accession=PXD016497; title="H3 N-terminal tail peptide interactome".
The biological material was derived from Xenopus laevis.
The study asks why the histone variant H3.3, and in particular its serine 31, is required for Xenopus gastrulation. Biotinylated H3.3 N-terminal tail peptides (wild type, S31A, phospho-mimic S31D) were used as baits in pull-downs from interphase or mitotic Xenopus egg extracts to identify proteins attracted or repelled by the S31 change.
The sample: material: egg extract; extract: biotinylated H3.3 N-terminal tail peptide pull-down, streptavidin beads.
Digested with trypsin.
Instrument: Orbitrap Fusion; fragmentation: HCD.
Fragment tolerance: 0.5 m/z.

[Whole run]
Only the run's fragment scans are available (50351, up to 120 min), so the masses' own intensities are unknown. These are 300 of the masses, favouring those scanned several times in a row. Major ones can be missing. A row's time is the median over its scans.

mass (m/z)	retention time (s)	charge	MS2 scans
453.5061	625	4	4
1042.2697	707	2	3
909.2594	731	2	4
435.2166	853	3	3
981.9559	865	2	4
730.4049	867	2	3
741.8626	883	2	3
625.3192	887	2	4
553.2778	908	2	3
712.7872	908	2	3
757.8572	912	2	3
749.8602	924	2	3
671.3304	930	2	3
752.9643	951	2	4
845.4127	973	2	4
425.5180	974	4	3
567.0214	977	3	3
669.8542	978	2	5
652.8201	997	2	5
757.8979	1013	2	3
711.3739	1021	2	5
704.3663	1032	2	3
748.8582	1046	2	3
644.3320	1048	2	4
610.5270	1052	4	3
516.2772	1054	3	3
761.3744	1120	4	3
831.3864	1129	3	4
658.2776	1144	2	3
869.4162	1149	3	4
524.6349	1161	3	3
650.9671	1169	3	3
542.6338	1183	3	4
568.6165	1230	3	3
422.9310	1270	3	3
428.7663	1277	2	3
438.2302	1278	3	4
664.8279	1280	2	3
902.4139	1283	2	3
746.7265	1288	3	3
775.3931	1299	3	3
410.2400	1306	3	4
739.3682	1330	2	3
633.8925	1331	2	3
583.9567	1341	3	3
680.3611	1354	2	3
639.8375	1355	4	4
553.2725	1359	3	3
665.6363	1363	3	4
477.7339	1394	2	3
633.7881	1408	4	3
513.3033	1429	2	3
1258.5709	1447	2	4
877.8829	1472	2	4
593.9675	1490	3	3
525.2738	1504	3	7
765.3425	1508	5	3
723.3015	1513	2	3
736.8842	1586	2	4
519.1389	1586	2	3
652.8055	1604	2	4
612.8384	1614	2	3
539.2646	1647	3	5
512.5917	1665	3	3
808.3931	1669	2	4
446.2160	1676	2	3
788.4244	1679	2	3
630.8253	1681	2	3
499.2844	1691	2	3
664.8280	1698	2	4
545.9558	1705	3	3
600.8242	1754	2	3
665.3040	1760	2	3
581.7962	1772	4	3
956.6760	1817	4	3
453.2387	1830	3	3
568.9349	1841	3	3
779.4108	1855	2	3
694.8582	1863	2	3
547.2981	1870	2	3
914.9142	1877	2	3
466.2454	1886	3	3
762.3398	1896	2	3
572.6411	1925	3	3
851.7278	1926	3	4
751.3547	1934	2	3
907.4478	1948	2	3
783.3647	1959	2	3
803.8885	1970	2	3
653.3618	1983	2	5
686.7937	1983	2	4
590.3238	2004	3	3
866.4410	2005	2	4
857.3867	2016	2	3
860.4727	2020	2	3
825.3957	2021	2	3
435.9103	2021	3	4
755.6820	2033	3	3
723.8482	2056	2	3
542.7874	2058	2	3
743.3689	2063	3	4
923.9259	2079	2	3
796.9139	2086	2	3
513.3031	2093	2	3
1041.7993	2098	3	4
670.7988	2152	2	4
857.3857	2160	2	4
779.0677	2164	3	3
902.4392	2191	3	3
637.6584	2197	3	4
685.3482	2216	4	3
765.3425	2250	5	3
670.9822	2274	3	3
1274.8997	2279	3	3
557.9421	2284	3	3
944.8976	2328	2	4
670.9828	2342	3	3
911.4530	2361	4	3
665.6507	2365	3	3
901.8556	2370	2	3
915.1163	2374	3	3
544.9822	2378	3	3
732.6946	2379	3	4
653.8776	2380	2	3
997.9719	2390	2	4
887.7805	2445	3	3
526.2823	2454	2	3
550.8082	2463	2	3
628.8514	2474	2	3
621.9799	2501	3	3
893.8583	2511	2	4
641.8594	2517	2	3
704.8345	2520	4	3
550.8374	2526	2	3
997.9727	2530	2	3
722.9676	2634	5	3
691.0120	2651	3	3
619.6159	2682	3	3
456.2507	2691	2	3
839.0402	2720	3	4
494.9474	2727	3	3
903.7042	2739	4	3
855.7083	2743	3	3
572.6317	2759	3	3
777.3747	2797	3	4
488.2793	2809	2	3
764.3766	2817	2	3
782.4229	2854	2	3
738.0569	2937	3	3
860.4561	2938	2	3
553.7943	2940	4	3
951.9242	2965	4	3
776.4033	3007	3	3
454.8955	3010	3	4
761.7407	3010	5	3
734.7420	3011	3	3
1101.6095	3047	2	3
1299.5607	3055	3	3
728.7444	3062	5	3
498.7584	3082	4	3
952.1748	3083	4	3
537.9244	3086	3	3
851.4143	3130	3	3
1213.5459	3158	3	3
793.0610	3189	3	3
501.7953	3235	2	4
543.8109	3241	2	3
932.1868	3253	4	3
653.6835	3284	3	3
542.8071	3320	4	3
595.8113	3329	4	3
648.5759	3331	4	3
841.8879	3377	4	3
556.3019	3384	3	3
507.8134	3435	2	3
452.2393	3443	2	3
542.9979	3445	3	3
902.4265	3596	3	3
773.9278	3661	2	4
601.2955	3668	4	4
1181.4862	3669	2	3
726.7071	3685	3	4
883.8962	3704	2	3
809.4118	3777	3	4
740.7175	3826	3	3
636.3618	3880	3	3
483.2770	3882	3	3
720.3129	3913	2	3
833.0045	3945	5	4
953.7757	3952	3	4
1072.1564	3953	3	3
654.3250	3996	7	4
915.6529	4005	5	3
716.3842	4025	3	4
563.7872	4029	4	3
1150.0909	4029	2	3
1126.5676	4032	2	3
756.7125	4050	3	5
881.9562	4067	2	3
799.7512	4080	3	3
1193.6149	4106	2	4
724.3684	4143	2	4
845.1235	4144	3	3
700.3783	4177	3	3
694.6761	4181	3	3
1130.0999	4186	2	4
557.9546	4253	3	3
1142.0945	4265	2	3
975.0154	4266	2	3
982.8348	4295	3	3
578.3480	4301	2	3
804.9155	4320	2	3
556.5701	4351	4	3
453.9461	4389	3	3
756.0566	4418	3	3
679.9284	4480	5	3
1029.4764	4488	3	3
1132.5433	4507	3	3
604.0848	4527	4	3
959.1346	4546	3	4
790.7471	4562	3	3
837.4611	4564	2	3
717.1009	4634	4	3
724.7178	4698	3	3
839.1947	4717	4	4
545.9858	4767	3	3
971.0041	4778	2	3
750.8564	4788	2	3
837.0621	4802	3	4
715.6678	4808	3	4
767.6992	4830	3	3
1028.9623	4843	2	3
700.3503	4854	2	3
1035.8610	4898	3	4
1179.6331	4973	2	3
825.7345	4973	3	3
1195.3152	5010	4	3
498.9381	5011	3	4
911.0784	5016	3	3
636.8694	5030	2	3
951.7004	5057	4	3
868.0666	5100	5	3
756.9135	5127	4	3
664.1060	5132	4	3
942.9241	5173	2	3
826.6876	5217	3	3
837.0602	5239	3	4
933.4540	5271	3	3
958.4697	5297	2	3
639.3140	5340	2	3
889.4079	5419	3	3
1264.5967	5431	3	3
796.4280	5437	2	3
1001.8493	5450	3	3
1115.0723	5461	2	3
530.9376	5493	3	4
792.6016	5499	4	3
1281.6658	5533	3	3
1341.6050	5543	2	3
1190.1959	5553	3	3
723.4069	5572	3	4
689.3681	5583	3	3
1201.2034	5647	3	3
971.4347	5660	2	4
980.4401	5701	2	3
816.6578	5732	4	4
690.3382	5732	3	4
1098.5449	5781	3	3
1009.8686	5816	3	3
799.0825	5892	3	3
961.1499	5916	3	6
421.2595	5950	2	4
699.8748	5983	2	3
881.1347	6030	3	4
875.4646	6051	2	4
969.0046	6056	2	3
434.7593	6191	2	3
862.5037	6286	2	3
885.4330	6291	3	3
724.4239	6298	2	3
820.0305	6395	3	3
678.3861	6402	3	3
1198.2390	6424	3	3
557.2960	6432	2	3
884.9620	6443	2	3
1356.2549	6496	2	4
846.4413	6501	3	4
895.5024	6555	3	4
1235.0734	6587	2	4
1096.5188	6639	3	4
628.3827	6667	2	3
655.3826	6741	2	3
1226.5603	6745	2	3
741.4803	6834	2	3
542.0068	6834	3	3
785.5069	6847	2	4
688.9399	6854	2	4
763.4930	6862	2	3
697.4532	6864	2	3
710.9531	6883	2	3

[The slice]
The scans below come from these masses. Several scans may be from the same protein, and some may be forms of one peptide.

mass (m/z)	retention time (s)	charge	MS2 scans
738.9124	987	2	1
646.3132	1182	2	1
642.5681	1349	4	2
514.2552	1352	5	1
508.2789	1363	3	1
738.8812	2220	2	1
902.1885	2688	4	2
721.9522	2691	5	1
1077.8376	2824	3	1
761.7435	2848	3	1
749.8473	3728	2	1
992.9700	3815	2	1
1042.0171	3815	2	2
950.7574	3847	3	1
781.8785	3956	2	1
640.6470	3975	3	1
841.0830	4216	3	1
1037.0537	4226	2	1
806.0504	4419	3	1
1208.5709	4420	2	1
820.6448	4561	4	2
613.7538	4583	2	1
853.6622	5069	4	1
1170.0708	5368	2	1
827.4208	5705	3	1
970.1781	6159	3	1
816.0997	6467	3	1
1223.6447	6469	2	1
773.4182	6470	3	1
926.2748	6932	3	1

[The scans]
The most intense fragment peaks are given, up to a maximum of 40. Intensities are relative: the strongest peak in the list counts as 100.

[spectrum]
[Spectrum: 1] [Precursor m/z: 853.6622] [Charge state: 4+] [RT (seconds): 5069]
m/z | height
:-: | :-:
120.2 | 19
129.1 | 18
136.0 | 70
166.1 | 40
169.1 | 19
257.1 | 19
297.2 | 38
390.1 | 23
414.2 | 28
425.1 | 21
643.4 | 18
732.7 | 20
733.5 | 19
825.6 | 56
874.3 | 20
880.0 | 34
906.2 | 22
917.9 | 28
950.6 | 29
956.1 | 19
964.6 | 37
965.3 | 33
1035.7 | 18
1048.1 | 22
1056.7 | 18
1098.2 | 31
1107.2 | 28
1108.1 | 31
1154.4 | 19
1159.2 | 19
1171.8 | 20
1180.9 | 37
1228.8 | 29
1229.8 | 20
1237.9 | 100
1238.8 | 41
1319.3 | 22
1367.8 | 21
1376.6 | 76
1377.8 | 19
Ions assigned: none
Call: no reliable match

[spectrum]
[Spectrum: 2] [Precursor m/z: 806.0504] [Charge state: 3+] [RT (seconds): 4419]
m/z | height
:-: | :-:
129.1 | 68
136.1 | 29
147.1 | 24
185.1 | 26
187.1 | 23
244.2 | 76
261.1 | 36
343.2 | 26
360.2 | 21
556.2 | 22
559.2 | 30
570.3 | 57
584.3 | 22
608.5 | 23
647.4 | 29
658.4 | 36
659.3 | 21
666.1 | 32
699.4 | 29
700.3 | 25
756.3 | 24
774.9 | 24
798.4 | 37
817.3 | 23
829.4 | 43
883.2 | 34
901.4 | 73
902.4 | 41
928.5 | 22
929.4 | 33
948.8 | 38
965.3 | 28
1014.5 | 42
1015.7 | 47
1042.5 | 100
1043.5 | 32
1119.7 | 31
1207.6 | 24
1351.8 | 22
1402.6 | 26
Ions assigned: y1 147.1, y2 244.2, y3 343.2, y5 584.3, y6 699.4, y7 798.4, y8 901.4, y9 1014.5, b2 187.1, b6 756.3, b10++ 608.5, b11++ 666.1, y1-H2O 129.1, b6-H3PO4 658.4, y13 or b12 1402.6, immonium Y 136.1, y8 M+1 902.4
Call: VST[Phospho]PYKEETTDAICVDIQVPK
Estimated confidence: low
Other possibilities: VSTPYKEET[Phospho]TDAICVDIQVPK (very low); VSTPYKEETT[Phospho]DAICVDIQVPK (very low); VSTPY[Phospho]KEETTDAICVDIQVPK (very low)
The doubt is over which residue is modified.
Source protein: LOC733268 protein (LOC733268, Q4V7H4)

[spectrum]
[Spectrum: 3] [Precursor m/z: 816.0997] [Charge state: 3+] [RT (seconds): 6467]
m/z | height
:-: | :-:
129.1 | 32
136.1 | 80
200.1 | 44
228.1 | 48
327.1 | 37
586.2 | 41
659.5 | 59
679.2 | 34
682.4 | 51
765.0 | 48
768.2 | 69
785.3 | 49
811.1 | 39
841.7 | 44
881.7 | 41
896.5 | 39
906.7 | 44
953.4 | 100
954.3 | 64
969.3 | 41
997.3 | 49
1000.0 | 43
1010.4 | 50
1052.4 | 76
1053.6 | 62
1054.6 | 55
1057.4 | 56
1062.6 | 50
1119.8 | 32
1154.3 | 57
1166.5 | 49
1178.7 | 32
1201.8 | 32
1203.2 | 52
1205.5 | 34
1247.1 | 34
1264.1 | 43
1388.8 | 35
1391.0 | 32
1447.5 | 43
Ions assigned: y7 896.5, y8 953.4, y9 1052.4, y16++ 881.7, y22++ 1166.5, b2 228.1, b3 327.1, b10 1010.4, y1-H2O 129.1, a2 200.1, immonium Y 136.1, y8 M+1 954.3, y9 M+1 1053.6
Call: NLVGADNVNLALSLVGYESELQK
Estimated confidence: high
Source protein: Structural maintenance of chromosomes protein 2 (smc2, P50533)

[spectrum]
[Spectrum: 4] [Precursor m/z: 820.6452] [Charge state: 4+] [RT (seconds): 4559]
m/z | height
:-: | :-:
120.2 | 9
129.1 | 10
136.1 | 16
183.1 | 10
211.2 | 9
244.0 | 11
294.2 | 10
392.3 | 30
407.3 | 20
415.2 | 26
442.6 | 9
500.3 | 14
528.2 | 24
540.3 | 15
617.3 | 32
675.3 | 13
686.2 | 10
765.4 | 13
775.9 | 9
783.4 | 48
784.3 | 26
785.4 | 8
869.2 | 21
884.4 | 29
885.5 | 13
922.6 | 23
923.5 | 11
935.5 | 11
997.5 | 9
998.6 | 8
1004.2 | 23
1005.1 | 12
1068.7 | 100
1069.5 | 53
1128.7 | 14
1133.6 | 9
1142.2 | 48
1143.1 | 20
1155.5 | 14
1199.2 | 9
Ions assigned: y2 244.0, y6 686.2, y7 783.4, y7++ 392.3, y8 884.4, y9 997.5, b4 415.2, b8 869.2, b12++ 617.3, b17++ 922.6, b18++ 1004.2, b19++ 1068.7, b20++ 1142.2, y1-H2O 129.1, y7-H2O 765.4, immonium F 120.2, immonium Y 136.1, y7 M+1 784.3, y8 M+1 885.5
Call: VDAESHMVGSYGPRVEEYEFLTPLEEAPK
Estimated confidence: very high
Source protein: Rho GDP dissociation inhibitor (GDI) gamma L homeolog isoform X1 (arhgdig.L, A0A8J0TTL3)

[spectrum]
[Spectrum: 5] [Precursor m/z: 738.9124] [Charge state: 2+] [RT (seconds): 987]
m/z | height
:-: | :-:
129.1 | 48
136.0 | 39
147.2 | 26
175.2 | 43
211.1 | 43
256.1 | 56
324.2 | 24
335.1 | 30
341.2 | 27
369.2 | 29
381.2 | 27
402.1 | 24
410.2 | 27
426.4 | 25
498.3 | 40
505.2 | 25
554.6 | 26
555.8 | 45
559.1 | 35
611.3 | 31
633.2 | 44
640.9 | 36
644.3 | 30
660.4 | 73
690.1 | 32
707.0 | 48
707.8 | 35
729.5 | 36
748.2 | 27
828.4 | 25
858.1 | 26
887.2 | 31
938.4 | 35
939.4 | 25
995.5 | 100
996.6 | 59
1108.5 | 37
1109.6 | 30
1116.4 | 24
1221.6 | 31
Ions assigned: y1 147.2, y3 335.1, y5 505.2, y9 938.4, y10 995.5, y10++ 498.3, y11 1108.5, y11++ 554.6, y12 1221.6, y12++ 611.3, b3 256.1, b4 369.2, y1-H2O 129.1, a4 341.2, parent-H2O++ 729.5, y9 M+1 939.4, y10 M+1 996.6, y11 M+1 1109.6
Call: SAPLLGPAQHAVSTK
Estimated confidence: very high
Source protein: Gamma-tubulin complex component (tubgcp2.L, A0A8J0T6B8)

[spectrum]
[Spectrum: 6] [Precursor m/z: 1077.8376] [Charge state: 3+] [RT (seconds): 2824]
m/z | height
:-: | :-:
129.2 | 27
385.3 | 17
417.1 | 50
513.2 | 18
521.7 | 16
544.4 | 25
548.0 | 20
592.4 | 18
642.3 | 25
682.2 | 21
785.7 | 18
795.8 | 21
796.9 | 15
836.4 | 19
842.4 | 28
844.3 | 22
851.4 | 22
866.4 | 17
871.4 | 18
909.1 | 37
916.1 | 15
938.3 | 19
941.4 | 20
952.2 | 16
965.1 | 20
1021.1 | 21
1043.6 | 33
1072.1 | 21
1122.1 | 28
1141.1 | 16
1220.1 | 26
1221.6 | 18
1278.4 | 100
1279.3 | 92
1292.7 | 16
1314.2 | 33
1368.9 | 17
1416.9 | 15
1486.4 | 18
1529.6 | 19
Ions assigned: y5 544.4, y8 844.3, y9 941.4, y10++ 521.7, y24++ 1278.4, y29+++ 1043.6, b4 417.1, b5 548.0, b14++ 785.7, b15++ 851.4, b16++ 909.1, b28++ 1486.4, y6-NH3 642.3, b15-H2O++ 842.4, y15 or y28++ 1529.6
Call: TADEMKPEGPEHFTMDGSDITPKGDQGVLK selected as M+1
Estimated confidence: high
Source protein: peptidylprolyl isomerase (fkbp4.S, Q6NUB8)

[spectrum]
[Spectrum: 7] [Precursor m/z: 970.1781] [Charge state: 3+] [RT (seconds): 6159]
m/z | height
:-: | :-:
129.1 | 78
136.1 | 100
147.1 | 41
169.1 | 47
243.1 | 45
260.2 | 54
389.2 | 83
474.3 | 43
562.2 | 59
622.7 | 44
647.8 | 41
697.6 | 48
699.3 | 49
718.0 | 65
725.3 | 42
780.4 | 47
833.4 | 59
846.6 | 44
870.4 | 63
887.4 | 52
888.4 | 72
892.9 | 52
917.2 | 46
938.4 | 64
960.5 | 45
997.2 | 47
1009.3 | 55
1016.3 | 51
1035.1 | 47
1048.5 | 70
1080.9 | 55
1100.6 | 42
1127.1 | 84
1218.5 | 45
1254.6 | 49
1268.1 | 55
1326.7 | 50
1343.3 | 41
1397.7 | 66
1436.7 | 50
Ions assigned: y1 147.1, y2 260.2, y9 1100.6, b7 870.4, b18++ 1035.1, b22++ 1268.1, y1-H2O 129.1, b12++ or y12++ 699.3, b12 or y12 1397.7
Call: EECFLTFDAVIENPLSIFPVRIDIK
Estimated confidence: moderate
Source protein: Protocadherin gamma-B5 isoform X25 (LOC108713304, A0A8J0UX87), if the peptide is right

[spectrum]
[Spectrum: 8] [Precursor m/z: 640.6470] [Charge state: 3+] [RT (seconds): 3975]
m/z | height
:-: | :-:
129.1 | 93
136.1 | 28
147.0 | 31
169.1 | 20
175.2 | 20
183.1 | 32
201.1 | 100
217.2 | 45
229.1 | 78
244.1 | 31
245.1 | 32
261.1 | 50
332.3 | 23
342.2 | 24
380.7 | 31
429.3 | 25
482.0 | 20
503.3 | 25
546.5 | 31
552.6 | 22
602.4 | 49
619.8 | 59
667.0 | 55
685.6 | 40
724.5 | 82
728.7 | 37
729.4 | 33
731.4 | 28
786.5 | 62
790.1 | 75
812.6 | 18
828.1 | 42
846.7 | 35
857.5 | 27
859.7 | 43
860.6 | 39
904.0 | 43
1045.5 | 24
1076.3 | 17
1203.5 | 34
Ions assigned: y1 147.0, y2 261.1, y4 503.3, y6 731.4, y7 859.7, y9 1045.5, y11 1203.5, y11++ 602.4, y12++ 667.0, y13++ 724.5, y14++ 790.1, y15++ 846.7, y16++ 904.0, b2 229.1, b3 342.2, y1-H2O 129.1, b8-H2O 857.5, b8-H2O++ 429.3, a2 201.1
Call: LDLMDEGTDAKDILENK
Estimated confidence: very high
Source protein: Dynamin-2 (dnm2.L, A0A8J1MG81)

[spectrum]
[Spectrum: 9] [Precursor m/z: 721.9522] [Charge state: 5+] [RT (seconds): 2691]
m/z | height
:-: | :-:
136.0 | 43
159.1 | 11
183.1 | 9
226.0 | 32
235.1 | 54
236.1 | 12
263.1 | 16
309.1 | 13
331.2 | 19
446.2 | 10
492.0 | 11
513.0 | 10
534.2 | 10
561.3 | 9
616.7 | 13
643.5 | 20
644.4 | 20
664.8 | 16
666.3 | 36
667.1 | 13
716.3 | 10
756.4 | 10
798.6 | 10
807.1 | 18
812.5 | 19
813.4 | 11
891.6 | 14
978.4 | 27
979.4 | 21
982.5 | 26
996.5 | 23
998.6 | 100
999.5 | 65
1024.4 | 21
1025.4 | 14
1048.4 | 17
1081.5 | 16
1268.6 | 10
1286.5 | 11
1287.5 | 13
Ions assigned: y3 331.2, y4 446.2, y7 812.5, y9 982.5, y9++ 492.0, y10 1081.5, y14++ 807.1, y18++ 998.6, y18+++ 666.3, b2 263.1, b9 978.4, b12 1286.5, b14++ 756.4, b12-H2O 1268.6, a2 235.1, immonium Y 136.0, immonium W 159.1, y7 M+1 813.4, b9 M+1 979.4
Call: YVGGSDRDQPPNPQVPASQCNQWVGITHKDVGR
Estimated confidence: high
Source protein: LOC733268 protein (LOC733268, Q4V7H4)

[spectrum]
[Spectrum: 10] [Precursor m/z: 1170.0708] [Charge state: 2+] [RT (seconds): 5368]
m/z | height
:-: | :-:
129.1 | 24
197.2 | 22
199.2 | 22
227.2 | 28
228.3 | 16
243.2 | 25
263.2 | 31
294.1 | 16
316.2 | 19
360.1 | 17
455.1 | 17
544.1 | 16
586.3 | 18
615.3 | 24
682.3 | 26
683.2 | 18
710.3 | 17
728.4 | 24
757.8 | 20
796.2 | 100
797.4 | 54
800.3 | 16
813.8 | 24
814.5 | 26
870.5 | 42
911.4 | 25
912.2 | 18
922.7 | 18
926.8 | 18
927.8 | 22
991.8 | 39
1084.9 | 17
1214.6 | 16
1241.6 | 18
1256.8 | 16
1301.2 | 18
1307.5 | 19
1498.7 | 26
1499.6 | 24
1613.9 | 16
Ions assigned: y2 294.1, y7 911.4, y12 1498.7, b2 227.2, b5 586.3, b7 728.4, b11 1214.6, y1-H2O 129.1, y5-NH3 682.3, y13-H2O++ 797.4, b7-H2O 710.3, a2 199.2, y7 M+1 912.2, y12 M+1 1499.6
Call: LLTEEAAIDEETLDPNQYFK
Estimated confidence: high
Source protein: Lysine--tRNA ligase (kars1.L, A0A8J0UYY4)

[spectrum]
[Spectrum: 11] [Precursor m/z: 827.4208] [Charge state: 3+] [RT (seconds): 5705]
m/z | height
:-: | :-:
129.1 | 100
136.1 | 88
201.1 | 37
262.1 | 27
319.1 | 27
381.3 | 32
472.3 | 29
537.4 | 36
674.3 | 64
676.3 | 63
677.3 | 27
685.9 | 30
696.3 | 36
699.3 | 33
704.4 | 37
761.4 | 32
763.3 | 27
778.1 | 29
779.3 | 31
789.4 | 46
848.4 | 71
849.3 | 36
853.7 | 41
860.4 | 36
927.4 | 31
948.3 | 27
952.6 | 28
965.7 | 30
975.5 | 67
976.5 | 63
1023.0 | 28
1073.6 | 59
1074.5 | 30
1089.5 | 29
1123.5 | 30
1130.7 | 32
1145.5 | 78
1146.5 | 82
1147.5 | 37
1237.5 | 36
Ions assigned: y5 676.3, y6 789.4, y7 860.4, y8 975.5, y10 1145.5, y12++ 704.4, b11 1073.6, b11++ 537.4, a2 129.1, y17-H2O++ or y17-NH3++ 948.3, immonium Y 136.1, y5 M+1 677.3, b11 M+1 1074.5
Call: GVGEKPATEFGYVGIDAILEQMR
Estimated confidence: high
Source protein: Septin-9 isoform X1 (septin9.L, A0A1L8EUK6)

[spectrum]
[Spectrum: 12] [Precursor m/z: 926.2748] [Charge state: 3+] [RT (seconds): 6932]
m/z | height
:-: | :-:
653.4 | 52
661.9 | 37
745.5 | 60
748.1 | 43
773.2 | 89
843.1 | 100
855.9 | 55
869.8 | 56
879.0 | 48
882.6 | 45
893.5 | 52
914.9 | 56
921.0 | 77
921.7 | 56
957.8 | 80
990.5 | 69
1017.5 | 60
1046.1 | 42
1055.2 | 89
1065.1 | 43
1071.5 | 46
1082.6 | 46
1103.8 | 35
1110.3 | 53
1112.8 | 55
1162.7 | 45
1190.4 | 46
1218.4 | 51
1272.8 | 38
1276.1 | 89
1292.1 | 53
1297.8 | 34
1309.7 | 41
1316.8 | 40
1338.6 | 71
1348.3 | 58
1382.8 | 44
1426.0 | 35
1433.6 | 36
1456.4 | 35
Ions assigned: none
Call: none found

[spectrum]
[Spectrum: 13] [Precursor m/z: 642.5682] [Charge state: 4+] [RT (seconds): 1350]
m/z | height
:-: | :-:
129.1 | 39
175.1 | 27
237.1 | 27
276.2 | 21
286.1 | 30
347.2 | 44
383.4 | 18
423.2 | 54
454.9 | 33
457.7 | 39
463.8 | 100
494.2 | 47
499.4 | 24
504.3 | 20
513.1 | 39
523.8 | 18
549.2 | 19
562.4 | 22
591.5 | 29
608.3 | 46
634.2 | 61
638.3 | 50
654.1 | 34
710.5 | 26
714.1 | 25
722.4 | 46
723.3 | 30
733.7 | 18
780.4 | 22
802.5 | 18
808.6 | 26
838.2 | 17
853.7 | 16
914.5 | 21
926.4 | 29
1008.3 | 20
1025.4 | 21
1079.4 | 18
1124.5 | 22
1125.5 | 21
Ions assigned: y1 175.1, y2 276.2, y3 347.2, y4 494.2, y5 608.3, y10 1079.4, b2 286.1, b3 423.2, b8 926.4, b8++ 463.8, b9 1025.4, b9++ 513.1, b10 1124.5, b14++ 802.5, b15++ 838.2, b17-H2O++ 914.5, y12++ or b18+++ 654.1, y13++ or y6 722.4, parent-H2O++++ 638.3
Call: ERHPGSFDVVHVKDANGNNFATR
Estimated confidence: very high
Source protein: Small ribosomal subunit protein eS4 (rps4, P49401)

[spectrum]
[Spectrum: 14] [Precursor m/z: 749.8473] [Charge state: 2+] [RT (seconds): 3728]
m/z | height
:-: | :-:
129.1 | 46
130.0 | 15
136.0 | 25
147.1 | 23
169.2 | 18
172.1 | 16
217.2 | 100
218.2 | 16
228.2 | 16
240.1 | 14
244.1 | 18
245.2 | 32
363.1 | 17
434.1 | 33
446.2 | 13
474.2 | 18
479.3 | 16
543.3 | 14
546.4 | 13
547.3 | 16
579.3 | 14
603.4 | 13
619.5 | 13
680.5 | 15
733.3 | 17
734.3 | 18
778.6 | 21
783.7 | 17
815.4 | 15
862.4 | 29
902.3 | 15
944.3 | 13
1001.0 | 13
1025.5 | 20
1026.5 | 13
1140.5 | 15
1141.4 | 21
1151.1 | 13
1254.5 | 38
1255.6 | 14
Ions assigned: y1 147.1, y3 363.1, y4 434.1, y5 547.3, y6 733.3, y7 862.4, y8 1025.5, y9 1140.5, y10 1254.5, b2 245.2, b4 474.2, y1-H2O 129.1, a2 217.2, a4 446.2, immonium Y 136.0, y8 M+1 1026.5, y10 M+1 1255.6
Call: MLNDYEWIASEK
Estimated confidence: very high
Source protein: Structural maintenance of chromosomes protein 2 (smc2, P50533)

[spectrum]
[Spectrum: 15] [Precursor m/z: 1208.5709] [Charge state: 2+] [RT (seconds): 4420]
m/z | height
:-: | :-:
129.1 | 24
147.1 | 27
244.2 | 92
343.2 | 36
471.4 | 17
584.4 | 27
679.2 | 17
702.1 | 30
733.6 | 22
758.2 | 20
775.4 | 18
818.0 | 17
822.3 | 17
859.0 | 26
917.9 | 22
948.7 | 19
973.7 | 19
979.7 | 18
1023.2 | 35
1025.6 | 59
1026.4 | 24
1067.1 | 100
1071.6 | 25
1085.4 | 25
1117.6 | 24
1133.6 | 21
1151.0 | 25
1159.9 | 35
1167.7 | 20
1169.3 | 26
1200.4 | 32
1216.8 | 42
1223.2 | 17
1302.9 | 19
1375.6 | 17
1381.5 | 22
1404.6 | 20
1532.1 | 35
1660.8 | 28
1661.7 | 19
Ions assigned: y1 147.1, y2 244.2, y3 343.2, y4 471.4, y5 584.4, y15 1660.8, b17++ 973.7, y1-H2O 129.1, y13++ or b12++ 702.1, parent-H3PO4++ 1159.9, y15 M+1 1661.7
Call: VST[Phospho]PYKEETTDAICVDIQVPK
Estimated confidence: low
Other possibilities: VS[Phospho]TPYKEETTDAICVDIQVPK (very low)
The doubt is over which residue is modified.
Source protein: LOC733268 protein (LOC733268, Q4V7H4)

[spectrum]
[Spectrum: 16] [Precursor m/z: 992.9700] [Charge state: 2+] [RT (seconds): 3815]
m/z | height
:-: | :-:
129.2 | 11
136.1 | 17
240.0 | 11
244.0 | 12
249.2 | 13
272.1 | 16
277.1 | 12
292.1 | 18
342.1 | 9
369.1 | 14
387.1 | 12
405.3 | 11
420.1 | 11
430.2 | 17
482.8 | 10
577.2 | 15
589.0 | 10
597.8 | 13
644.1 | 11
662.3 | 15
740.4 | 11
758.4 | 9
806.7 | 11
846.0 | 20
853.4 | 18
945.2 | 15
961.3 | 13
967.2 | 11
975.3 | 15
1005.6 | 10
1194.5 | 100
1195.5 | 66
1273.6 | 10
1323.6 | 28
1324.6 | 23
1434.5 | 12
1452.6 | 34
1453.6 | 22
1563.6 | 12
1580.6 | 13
Ions assigned: y2 272.1, y4 430.2, y5 577.2, y6 740.4, y7 853.4, y10 1194.5, y10++ 597.8, y11 1323.6, y12 1452.6, y13 1580.6, b2 277.1, b3 405.3, b5 662.3, y12-H2O 1434.5, y13-NH3 1563.6, y14-H2O++ 846.0, b3-H2O 387.1, a2 249.2, immonium Y 136.1, y10 M+1 1195.5, y11 M+1 1324.6, y12 M+1 1453.6
Call: LYQQEEPEDLYFSAPR
Estimated confidence: very high
Source protein: ADP-ribosylation factor GTPase-activating protein 3 (XELAEV_18019735mg, A0A974HQB7)

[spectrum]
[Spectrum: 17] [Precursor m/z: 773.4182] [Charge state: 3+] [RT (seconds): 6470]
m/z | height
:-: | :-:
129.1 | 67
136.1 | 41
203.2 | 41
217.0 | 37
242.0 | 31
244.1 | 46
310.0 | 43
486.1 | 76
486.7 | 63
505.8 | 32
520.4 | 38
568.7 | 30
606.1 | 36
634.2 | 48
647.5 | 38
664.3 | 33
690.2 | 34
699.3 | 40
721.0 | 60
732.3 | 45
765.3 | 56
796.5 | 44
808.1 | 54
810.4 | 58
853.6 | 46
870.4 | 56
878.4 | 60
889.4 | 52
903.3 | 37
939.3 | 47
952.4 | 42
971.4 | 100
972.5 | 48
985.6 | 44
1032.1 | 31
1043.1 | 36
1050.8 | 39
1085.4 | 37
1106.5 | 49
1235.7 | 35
Ions assigned: y6 765.3, y7 878.4, y9 1106.5, b3++ 217.0, b4 520.4, b8 971.4, b8++ 486.1, b11++ 664.3, b12++ 721.0, y1-H2O 129.1, immonium Y 136.1
Call: YRISPPQEIQDLILNYLDK
Estimated confidence: high
Source protein: Methyltransferase DDB_G0268948 (XB5885669.L, A0A1L8EX65)

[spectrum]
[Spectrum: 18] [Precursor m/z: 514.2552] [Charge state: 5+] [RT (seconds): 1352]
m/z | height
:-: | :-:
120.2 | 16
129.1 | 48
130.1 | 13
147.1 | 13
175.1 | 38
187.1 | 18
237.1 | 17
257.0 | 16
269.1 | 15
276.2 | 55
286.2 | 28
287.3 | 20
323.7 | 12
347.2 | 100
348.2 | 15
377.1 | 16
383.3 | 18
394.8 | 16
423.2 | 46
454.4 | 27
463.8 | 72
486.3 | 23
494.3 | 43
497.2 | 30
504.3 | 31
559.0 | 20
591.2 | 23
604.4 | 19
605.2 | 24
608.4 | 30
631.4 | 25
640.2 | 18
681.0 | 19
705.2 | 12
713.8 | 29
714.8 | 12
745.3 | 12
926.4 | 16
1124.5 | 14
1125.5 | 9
The same neutral mass as scan 13, in a different charge state and at about the same time. The peaks in common include that scan's b8, b8++, b10, y1, y2, y3, y4 and y5.
Ions assigned: y1 175.1, y2 276.2, y3 347.2, y4 494.3, y5 608.4, y11++ 604.4, b2 286.2, b3 423.2, b8 926.4, b8++ 463.8, b10 1124.5, b11++ 631.4, b12++ 681.0, b12+++ 454.4, b13++ 745.3, b13+++ 497.2, b15+++ 559.0, b2-NH3 269.1, y13-NH3++ or y13-H2O++ 713.8, immonium F 120.2, b10 M+1 1125.5
Call: ERHPGSFDVVHVKDANGNNFATR
Estimated confidence: very high
Source protein: Small ribosomal subunit protein eS4 (rps4, P49401)

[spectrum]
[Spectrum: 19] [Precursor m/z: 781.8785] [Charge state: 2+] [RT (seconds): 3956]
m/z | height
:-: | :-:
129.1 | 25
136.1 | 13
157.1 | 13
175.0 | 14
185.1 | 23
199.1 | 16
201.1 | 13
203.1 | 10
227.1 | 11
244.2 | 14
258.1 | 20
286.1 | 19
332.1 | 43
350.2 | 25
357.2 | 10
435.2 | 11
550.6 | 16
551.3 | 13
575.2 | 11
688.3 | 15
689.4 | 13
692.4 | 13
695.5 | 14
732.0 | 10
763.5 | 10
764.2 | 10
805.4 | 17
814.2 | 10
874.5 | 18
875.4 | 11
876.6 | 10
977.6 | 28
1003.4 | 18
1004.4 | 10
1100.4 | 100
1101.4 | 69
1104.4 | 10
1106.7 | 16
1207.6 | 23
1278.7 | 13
Ions assigned: y5 575.2, y6 688.3, y8 874.5, y9 1003.4, y10 1100.4, b2 203.1, b3 350.2, b6 689.4, y1-H2O 157.1, b2-H2O 185.1, b3-H2O 332.1, a4 435.2, a2 or y1 175.0, y9 M+1 1004.4, y10 M+1 1101.4
Call: TTFLPEGELPECAR
Estimated confidence: very high
Source protein: Protein DDI1 homolog 2 (ddi2, Q7ZYA7)

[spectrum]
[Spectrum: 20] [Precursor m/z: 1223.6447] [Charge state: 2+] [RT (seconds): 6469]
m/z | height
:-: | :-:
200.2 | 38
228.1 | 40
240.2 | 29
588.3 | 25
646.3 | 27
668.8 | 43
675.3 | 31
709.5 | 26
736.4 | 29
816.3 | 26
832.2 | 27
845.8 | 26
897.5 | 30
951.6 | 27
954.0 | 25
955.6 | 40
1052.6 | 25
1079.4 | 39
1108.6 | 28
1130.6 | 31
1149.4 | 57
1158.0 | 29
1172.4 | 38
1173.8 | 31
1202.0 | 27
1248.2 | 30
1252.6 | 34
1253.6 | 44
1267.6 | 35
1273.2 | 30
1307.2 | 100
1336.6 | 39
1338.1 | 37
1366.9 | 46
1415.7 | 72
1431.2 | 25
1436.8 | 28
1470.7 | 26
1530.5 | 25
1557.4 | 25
Ions assigned: y9 1052.6, y11 1252.6, y13 1436.8, b2 228.1, b9 897.5, a2 200.2
Call: NLVGADNVNLALSLVGYESELQK
Estimated confidence: high
Source protein: Structural maintenance of chromosomes protein 2 (smc2, P50533)

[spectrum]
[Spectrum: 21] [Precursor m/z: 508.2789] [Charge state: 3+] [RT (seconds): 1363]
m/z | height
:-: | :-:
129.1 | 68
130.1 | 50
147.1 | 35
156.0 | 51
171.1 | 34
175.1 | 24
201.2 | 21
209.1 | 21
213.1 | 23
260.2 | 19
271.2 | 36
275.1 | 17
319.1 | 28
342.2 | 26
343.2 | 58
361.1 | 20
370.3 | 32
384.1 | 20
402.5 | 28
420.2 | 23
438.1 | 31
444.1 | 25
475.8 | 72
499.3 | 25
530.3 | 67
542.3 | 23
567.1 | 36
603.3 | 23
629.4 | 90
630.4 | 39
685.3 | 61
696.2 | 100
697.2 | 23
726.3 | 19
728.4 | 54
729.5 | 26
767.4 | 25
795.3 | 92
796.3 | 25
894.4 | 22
Ions assigned: y1 147.1, y2 260.2, y5 530.3, y6 629.4, y7 728.4, b2 209.1, b4 438.1, b5 567.1, b6 696.2, b7 795.3, b8 894.4, y1-H2O 129.1, y3-NH3 342.2, b3-H2O 319.1, b4-H2O 420.2, y6 M+1 630.4, b6 M+1 697.2, y7 M+1 729.5, b7 M+1 796.3
Call: HAQTEEVVVGNVIK
Estimated confidence: very high
Source protein: Pericentriolar material 1 protein (pcm1, Q9PVV4)

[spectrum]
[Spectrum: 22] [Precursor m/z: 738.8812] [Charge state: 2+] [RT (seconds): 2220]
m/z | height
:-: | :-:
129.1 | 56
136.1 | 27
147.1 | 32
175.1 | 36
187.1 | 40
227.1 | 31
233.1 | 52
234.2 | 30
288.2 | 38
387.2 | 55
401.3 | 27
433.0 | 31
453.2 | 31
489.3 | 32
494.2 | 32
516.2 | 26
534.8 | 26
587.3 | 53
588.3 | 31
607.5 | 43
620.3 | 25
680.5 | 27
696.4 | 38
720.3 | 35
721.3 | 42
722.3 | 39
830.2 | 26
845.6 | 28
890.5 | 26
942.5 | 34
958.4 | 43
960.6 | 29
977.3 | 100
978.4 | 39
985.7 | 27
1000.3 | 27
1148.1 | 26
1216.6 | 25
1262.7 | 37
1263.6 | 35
Ions assigned: y1 147.1, y4 433.0, y8 890.5, y9 977.3, y9++ 489.3, y12 1262.7, b4 387.2, b6 587.3, y1-H2O 129.1, a2 187.1, y9 M+1 978.4, y12 M+1 1263.6
Call: ITDGLSSLQEASQK
Estimated confidence: high
Source protein: Structural maintenance of chromosomes protein 2 (smc2, P50533)

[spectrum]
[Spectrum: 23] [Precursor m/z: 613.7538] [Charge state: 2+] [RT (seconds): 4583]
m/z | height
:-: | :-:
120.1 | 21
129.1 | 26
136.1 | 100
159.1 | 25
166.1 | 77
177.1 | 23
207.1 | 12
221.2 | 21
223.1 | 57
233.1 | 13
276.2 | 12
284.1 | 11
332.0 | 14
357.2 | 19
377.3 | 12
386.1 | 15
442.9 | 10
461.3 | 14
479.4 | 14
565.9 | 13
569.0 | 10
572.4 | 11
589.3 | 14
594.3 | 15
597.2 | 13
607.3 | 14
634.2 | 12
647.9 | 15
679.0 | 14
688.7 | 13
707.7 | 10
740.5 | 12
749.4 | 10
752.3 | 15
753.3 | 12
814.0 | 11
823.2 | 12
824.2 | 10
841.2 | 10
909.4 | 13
Ions assigned: y1 166.1, y2 223.1, y3 386.1, b2 276.2, b5 607.3, b7 841.2, b5-H2O 589.3, b6-H2O 752.3, b7-H2O 823.2, immonium F 120.1, immonium Y 136.1
Call: QFSEDYAYGF
Estimated confidence: very high
Source protein: a variant or close relative of Heterogeneous nuclear ribonucleoprotein K (hnrnpk.S, Q7ZXK8)

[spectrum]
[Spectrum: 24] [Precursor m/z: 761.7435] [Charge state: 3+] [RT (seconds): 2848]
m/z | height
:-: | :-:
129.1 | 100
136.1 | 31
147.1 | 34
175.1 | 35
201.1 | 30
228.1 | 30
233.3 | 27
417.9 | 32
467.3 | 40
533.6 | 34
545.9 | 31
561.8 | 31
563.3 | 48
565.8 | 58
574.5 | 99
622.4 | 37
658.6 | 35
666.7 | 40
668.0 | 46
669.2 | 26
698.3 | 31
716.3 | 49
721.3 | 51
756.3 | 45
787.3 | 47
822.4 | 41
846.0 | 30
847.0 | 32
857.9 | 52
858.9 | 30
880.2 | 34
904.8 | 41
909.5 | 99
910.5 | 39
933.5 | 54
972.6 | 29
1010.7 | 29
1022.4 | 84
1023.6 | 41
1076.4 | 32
Ions assigned: y1 147.1, y3++ 175.1, y5 563.3, y8 822.4, y9 909.5, y10 1022.4, y16++ 846.0, b3++ 136.1, b5++ 228.1, b8++ 417.9, b9 933.5, b9++ 467.3, y1-H2O 129.1, b17+++ or b11++ 574.5, y7 or b7 721.3, y9 M+1 910.5, y10 M+1 1023.6
Call: AAKPSHELVQSLISTSATIDSK
Estimated confidence: very high
Source protein: Bms1-type G domain-containing protein (XELAEV_18034964mg, A0A974CG44)

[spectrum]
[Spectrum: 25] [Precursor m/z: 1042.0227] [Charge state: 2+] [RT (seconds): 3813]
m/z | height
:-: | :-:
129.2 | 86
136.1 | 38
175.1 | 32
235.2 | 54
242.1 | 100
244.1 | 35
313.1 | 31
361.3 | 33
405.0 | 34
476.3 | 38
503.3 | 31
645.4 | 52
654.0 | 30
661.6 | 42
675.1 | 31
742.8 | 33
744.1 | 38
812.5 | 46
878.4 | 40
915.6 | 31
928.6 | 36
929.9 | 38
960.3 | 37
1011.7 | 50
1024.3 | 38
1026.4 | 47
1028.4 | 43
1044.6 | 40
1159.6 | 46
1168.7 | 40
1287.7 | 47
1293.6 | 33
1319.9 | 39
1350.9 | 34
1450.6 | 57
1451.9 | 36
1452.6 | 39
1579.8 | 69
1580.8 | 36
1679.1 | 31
Ions assigned: y6 645.4, y9 915.6, y10 1044.6, y12 1287.7, y13 1450.6, y14 1579.8, b3 242.1, b10 1168.7, y1-H2O 129.2, a5 476.3, immonium Y 136.1, y14 M+1 1580.8
Call: GLAYVEYENEAQASQAVLK
Estimated confidence: high
Source protein: Spliceosome associated factor 3, U4/U6 recycling protein (sart3.L, A0A974I575)

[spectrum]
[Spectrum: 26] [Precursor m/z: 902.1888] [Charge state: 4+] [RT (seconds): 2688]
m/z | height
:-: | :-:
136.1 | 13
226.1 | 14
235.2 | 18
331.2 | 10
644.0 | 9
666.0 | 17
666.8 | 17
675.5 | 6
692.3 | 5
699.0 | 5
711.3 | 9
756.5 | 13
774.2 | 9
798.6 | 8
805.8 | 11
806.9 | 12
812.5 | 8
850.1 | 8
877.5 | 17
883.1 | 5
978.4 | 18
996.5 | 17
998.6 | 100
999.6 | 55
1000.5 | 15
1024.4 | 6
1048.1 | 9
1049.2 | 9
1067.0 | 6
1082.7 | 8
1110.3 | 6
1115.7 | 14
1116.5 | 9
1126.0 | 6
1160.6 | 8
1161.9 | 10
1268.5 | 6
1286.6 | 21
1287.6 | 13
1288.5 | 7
Same neutral mass as scan 9, at another charge and at about the same time. Shared peaks include that scan's b9, b12, b14++, y3, y7, y14++, y18++ and y18+++.
Ions assigned: y3 331.2, y6 711.3, y7 812.5, y14++ 806.9, y18++ 998.6, y18+++ 666.0, y19++ 1048.1, y21++ 1160.6, y21+++ 774.2, b8 850.1, b9 978.4, b12 1286.6, b12++ 644.0, b13++ 692.3, b14++ 756.5, b15++ 805.8, b20++ 1049.2, b12-H2O 1268.5, a2 235.2, immonium Y 136.1, b12 M+1 1287.6
Call: YVGGSDRDQPPNPQVPASQCNQWVGITHKDVGR
Estimated confidence: high
Source protein: LOC733268 protein (LOC733268, Q4V7H4)

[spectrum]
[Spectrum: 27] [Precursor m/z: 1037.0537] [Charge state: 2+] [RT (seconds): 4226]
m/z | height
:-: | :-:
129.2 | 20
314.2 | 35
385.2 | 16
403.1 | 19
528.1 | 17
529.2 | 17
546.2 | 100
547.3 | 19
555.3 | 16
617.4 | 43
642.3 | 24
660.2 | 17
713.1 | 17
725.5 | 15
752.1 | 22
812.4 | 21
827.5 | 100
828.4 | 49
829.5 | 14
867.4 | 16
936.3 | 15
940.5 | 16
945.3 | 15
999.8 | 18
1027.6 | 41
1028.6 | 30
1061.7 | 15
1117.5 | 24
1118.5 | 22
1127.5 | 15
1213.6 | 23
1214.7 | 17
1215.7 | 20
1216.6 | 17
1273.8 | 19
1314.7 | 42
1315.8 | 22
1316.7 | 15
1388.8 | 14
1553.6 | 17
Ions assigned: y5 546.2, y6 617.4, y8 827.5, y9 940.5, y10 1027.6, y12 1213.6, y13 1314.7, b3 314.2, b4 385.2, b7 660.2, y1-H2O 129.2, y5-H2O 528.1, y5-NH3 529.2, b6-H2O 555.3, b7-H2O 642.3, y5 M+1 547.3, y8 M+1 828.4, y10 M+1 1028.6, y12 M+1 1214.7, y13 M+1 1315.8
Call: AELATSSVTSVSLPIAPNTSK
Estimated confidence: very high
Source protein: Gamma-tubulin complex component (tubgcp2.L, A0A8J0T6B8)

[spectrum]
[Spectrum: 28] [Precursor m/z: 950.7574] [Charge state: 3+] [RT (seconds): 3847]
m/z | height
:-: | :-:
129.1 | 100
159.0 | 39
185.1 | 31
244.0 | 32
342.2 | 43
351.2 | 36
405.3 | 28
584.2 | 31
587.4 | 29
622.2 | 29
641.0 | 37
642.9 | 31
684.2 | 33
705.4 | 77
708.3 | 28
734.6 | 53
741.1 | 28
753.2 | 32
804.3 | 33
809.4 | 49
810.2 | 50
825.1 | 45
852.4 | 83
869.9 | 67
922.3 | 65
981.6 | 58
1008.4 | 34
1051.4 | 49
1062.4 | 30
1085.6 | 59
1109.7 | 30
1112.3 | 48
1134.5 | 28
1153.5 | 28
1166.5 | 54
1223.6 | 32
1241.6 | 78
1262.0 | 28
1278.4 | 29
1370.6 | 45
Ions assigned: y3 351.2, y6 622.2, y8 852.4, y9 981.6, y10 1112.3, y11 1241.6, y12 1370.6, b7 809.4, b7++ 405.3, b9 1051.4, b10 1166.5, b10++ 584.2, b11++ 641.0, b12++ 705.4, b13++ 741.1, b15++ 869.9, y1-H2O 129.1
Call: HKGDEEILEDNEAEEMETETGLFGK
Estimated confidence: very high
Source protein: Spliceosome associated factor 3, U4/U6 recycling protein (sart3.L, A0A974I575)

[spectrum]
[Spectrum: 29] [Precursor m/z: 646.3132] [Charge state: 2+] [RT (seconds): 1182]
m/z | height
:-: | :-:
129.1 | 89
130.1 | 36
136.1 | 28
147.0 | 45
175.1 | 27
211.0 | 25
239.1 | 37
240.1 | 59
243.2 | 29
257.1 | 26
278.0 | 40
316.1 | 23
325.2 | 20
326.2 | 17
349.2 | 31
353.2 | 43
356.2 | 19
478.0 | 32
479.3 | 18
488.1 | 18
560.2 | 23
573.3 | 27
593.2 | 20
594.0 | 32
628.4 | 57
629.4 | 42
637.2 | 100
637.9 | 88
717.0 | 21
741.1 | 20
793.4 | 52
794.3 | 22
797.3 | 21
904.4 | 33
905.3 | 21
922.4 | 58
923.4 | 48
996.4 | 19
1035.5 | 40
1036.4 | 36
Ions assigned: y1 147.0, y2 278.0, y3 349.2, y5 593.2, y7 793.4, y8 922.4, y9 1035.5, b2 257.1, y1-H2O 129.1, b2-H2O 239.1, b2-NH3 240.1, b3-NH3 353.2, b7-NH3 797.3, b9-H2O 996.4, parent-H2O++ 637.2, y7 M+1 794.3
Call: QQIETVDEAMK
Estimated confidence: very high
Source protein: Structural maintenance of chromosomes protein 2 (smc2, P50533)

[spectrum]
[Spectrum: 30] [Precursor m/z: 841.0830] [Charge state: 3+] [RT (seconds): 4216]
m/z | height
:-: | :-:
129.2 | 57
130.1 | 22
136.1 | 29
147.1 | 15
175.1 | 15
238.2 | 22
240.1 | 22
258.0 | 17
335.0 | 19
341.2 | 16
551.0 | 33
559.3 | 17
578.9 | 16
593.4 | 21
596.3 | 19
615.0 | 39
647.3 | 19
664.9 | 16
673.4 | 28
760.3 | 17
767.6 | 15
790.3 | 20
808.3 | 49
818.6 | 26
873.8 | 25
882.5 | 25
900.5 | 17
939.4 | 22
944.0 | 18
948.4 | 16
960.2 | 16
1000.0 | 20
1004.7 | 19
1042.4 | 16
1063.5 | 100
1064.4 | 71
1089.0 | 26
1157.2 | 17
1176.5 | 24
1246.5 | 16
Ions assigned: y1 147.1, y5 596.3, y7 808.3, y10 1063.5, y11 1176.5, b2 258.0, b11 1246.5, b12++ 673.4, b2-H2O 240.1, b10-H2O++ 551.0, b11-H2O++ 615.0, b7 or y7-H2O 790.3, y9-H2O or y17++ 948.4, immonium Y 136.1, y10 M+1 1064.4
Call: KEPTGNYNLTQVLPSAPDMGNFK
Estimated confidence: very high
Source protein: a variant or close relative of ADP-ribosylation factor GTPase-activating protein 3 (XELAEV_18019735mg, A0A974HQB7)

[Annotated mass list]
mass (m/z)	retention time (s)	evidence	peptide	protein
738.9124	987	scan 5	SAPLLGPAQHAVSTK	tubgcp2.L
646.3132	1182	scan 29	QQIETVDEAMK	smc2
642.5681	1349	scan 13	ERHPGSFDVVHVKDANGNNFATR	rps4
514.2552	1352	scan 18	ERHPGSFDVVHVKDANGNNFATR	rps4
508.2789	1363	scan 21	HAQTEEVVVGNVIK	pcm1
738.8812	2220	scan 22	ITDGLSSLQEASQK	smc2
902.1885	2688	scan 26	YVGGSDRDQPPNPQVPASQCNQWVGITHKDVGR	LOC733268 protein (Q4V7H4)
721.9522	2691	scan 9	YVGGSDRDQPPNPQVPASQCNQWVGITHKDVGR	LOC733268 protein (Q4V7H4)
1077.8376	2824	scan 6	TADEMKPEGPEHFTMDGSDITPKGDQGVLK selected as M+1	fkbp4.S
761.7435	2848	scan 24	AAKPSHELVQSLISTSATIDSK	Bms1-type G domain-containing protein (A0A974CG44)
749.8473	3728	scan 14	MLNDYEWIASEK	smc2
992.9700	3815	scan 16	LYQQEEPEDLYFSAPR	ADP-ribosylation factor GTPase-activating protein 3 (A0A974HQB7)
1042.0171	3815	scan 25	GLAYVEYENEAQASQAVLK	sart3.L
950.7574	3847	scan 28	HKGDEEILEDNEAEEMETETGLFGK	sart3.L
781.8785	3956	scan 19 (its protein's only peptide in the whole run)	TTFLPEGELPECAR	ddi2 (rests on one peptide)
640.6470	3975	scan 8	LDLMDEGTDAKDILENK	dnm2.L
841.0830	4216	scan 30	KEPTGNYNLTQVLPSAPDMGNFK	a variant or close relative of ADP-ribosylation factor GTPase-activating protein 3 (A0A974HQB7)
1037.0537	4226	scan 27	AELATSSVTSVSLPIAPNTSK	tubgcp2.L
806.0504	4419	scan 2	VST[Phospho]PYKEETTDAICVDIQVPK (site uncertain)	LOC733268 protein (Q4V7H4)
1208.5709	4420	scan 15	VST[Phospho]PYKEETTDAICVDIQVPK (site uncertain)	LOC733268 protein (Q4V7H4)
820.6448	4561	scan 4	VDAESHMVGSYGPRVEEYEFLTPLEEAPK	arhgdig.L
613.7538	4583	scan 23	QFSEDYAYGF	a variant or close relative of hnrnpk.S
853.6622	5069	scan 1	unlabelled	-
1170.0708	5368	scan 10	LLTEEAAIDEETLDPNQYFK	kars1.L
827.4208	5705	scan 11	GVGEKPATEFGYVGIDAILEQMR	septin9.L
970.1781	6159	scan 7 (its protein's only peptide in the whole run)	EECFLTFDAVIENPLSIFPVRIDIK (uncertain)	Protocadherin gamma-B5 isoform X25 (A0A8J0UX87), if the peptide is right (rests on one peptide)
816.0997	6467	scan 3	NLVGADNVNLALSLVGYESELQK	smc2
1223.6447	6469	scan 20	NLVGADNVNLALSLVGYESELQK	smc2
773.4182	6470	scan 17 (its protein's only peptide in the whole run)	YRISPPQEIQDLILNYLDK	Methyltransferase DDB_G0268948 (A0A1L8EX65) (rests on one peptide)
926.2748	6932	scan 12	unlabelled	-

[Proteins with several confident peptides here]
- Scans 2, 9, 15 and 26: 2 peptides of LOC733268 protein (LOC733268, Q4V7H4). These scans cover residues 131-151 and 198-230 of its 276 residues.
- Scans 3, 14, 20, 22 and 29: 4 peptides of Structural maintenance of chromosomes protein 2 (smc2, P50533). These scans cover residues 356-369, 597-619, 839-849 and 935-946 of its 1203 residues.
- Scans 5 and 27: 2 peptides of Gamma-tubulin complex component (tubgcp2.L, A0A8J0T6B8). These scans cover residues 106-126 and 882-896 of its 896 residues.
- Scans 16 and 30: 2 peptides of ADP-ribosylation factor GTPase-activating protein 3 (XELAEV_18019735mg, A0A974HQB7) or of its close relatives.
- Scans 25 and 28: 2 peptides of Spliceosome associated factor 3, U4/U6 recycling protein (sart3.L, A0A974I575). These scans cover residues 622-646 and 815-833 of its 933 residues.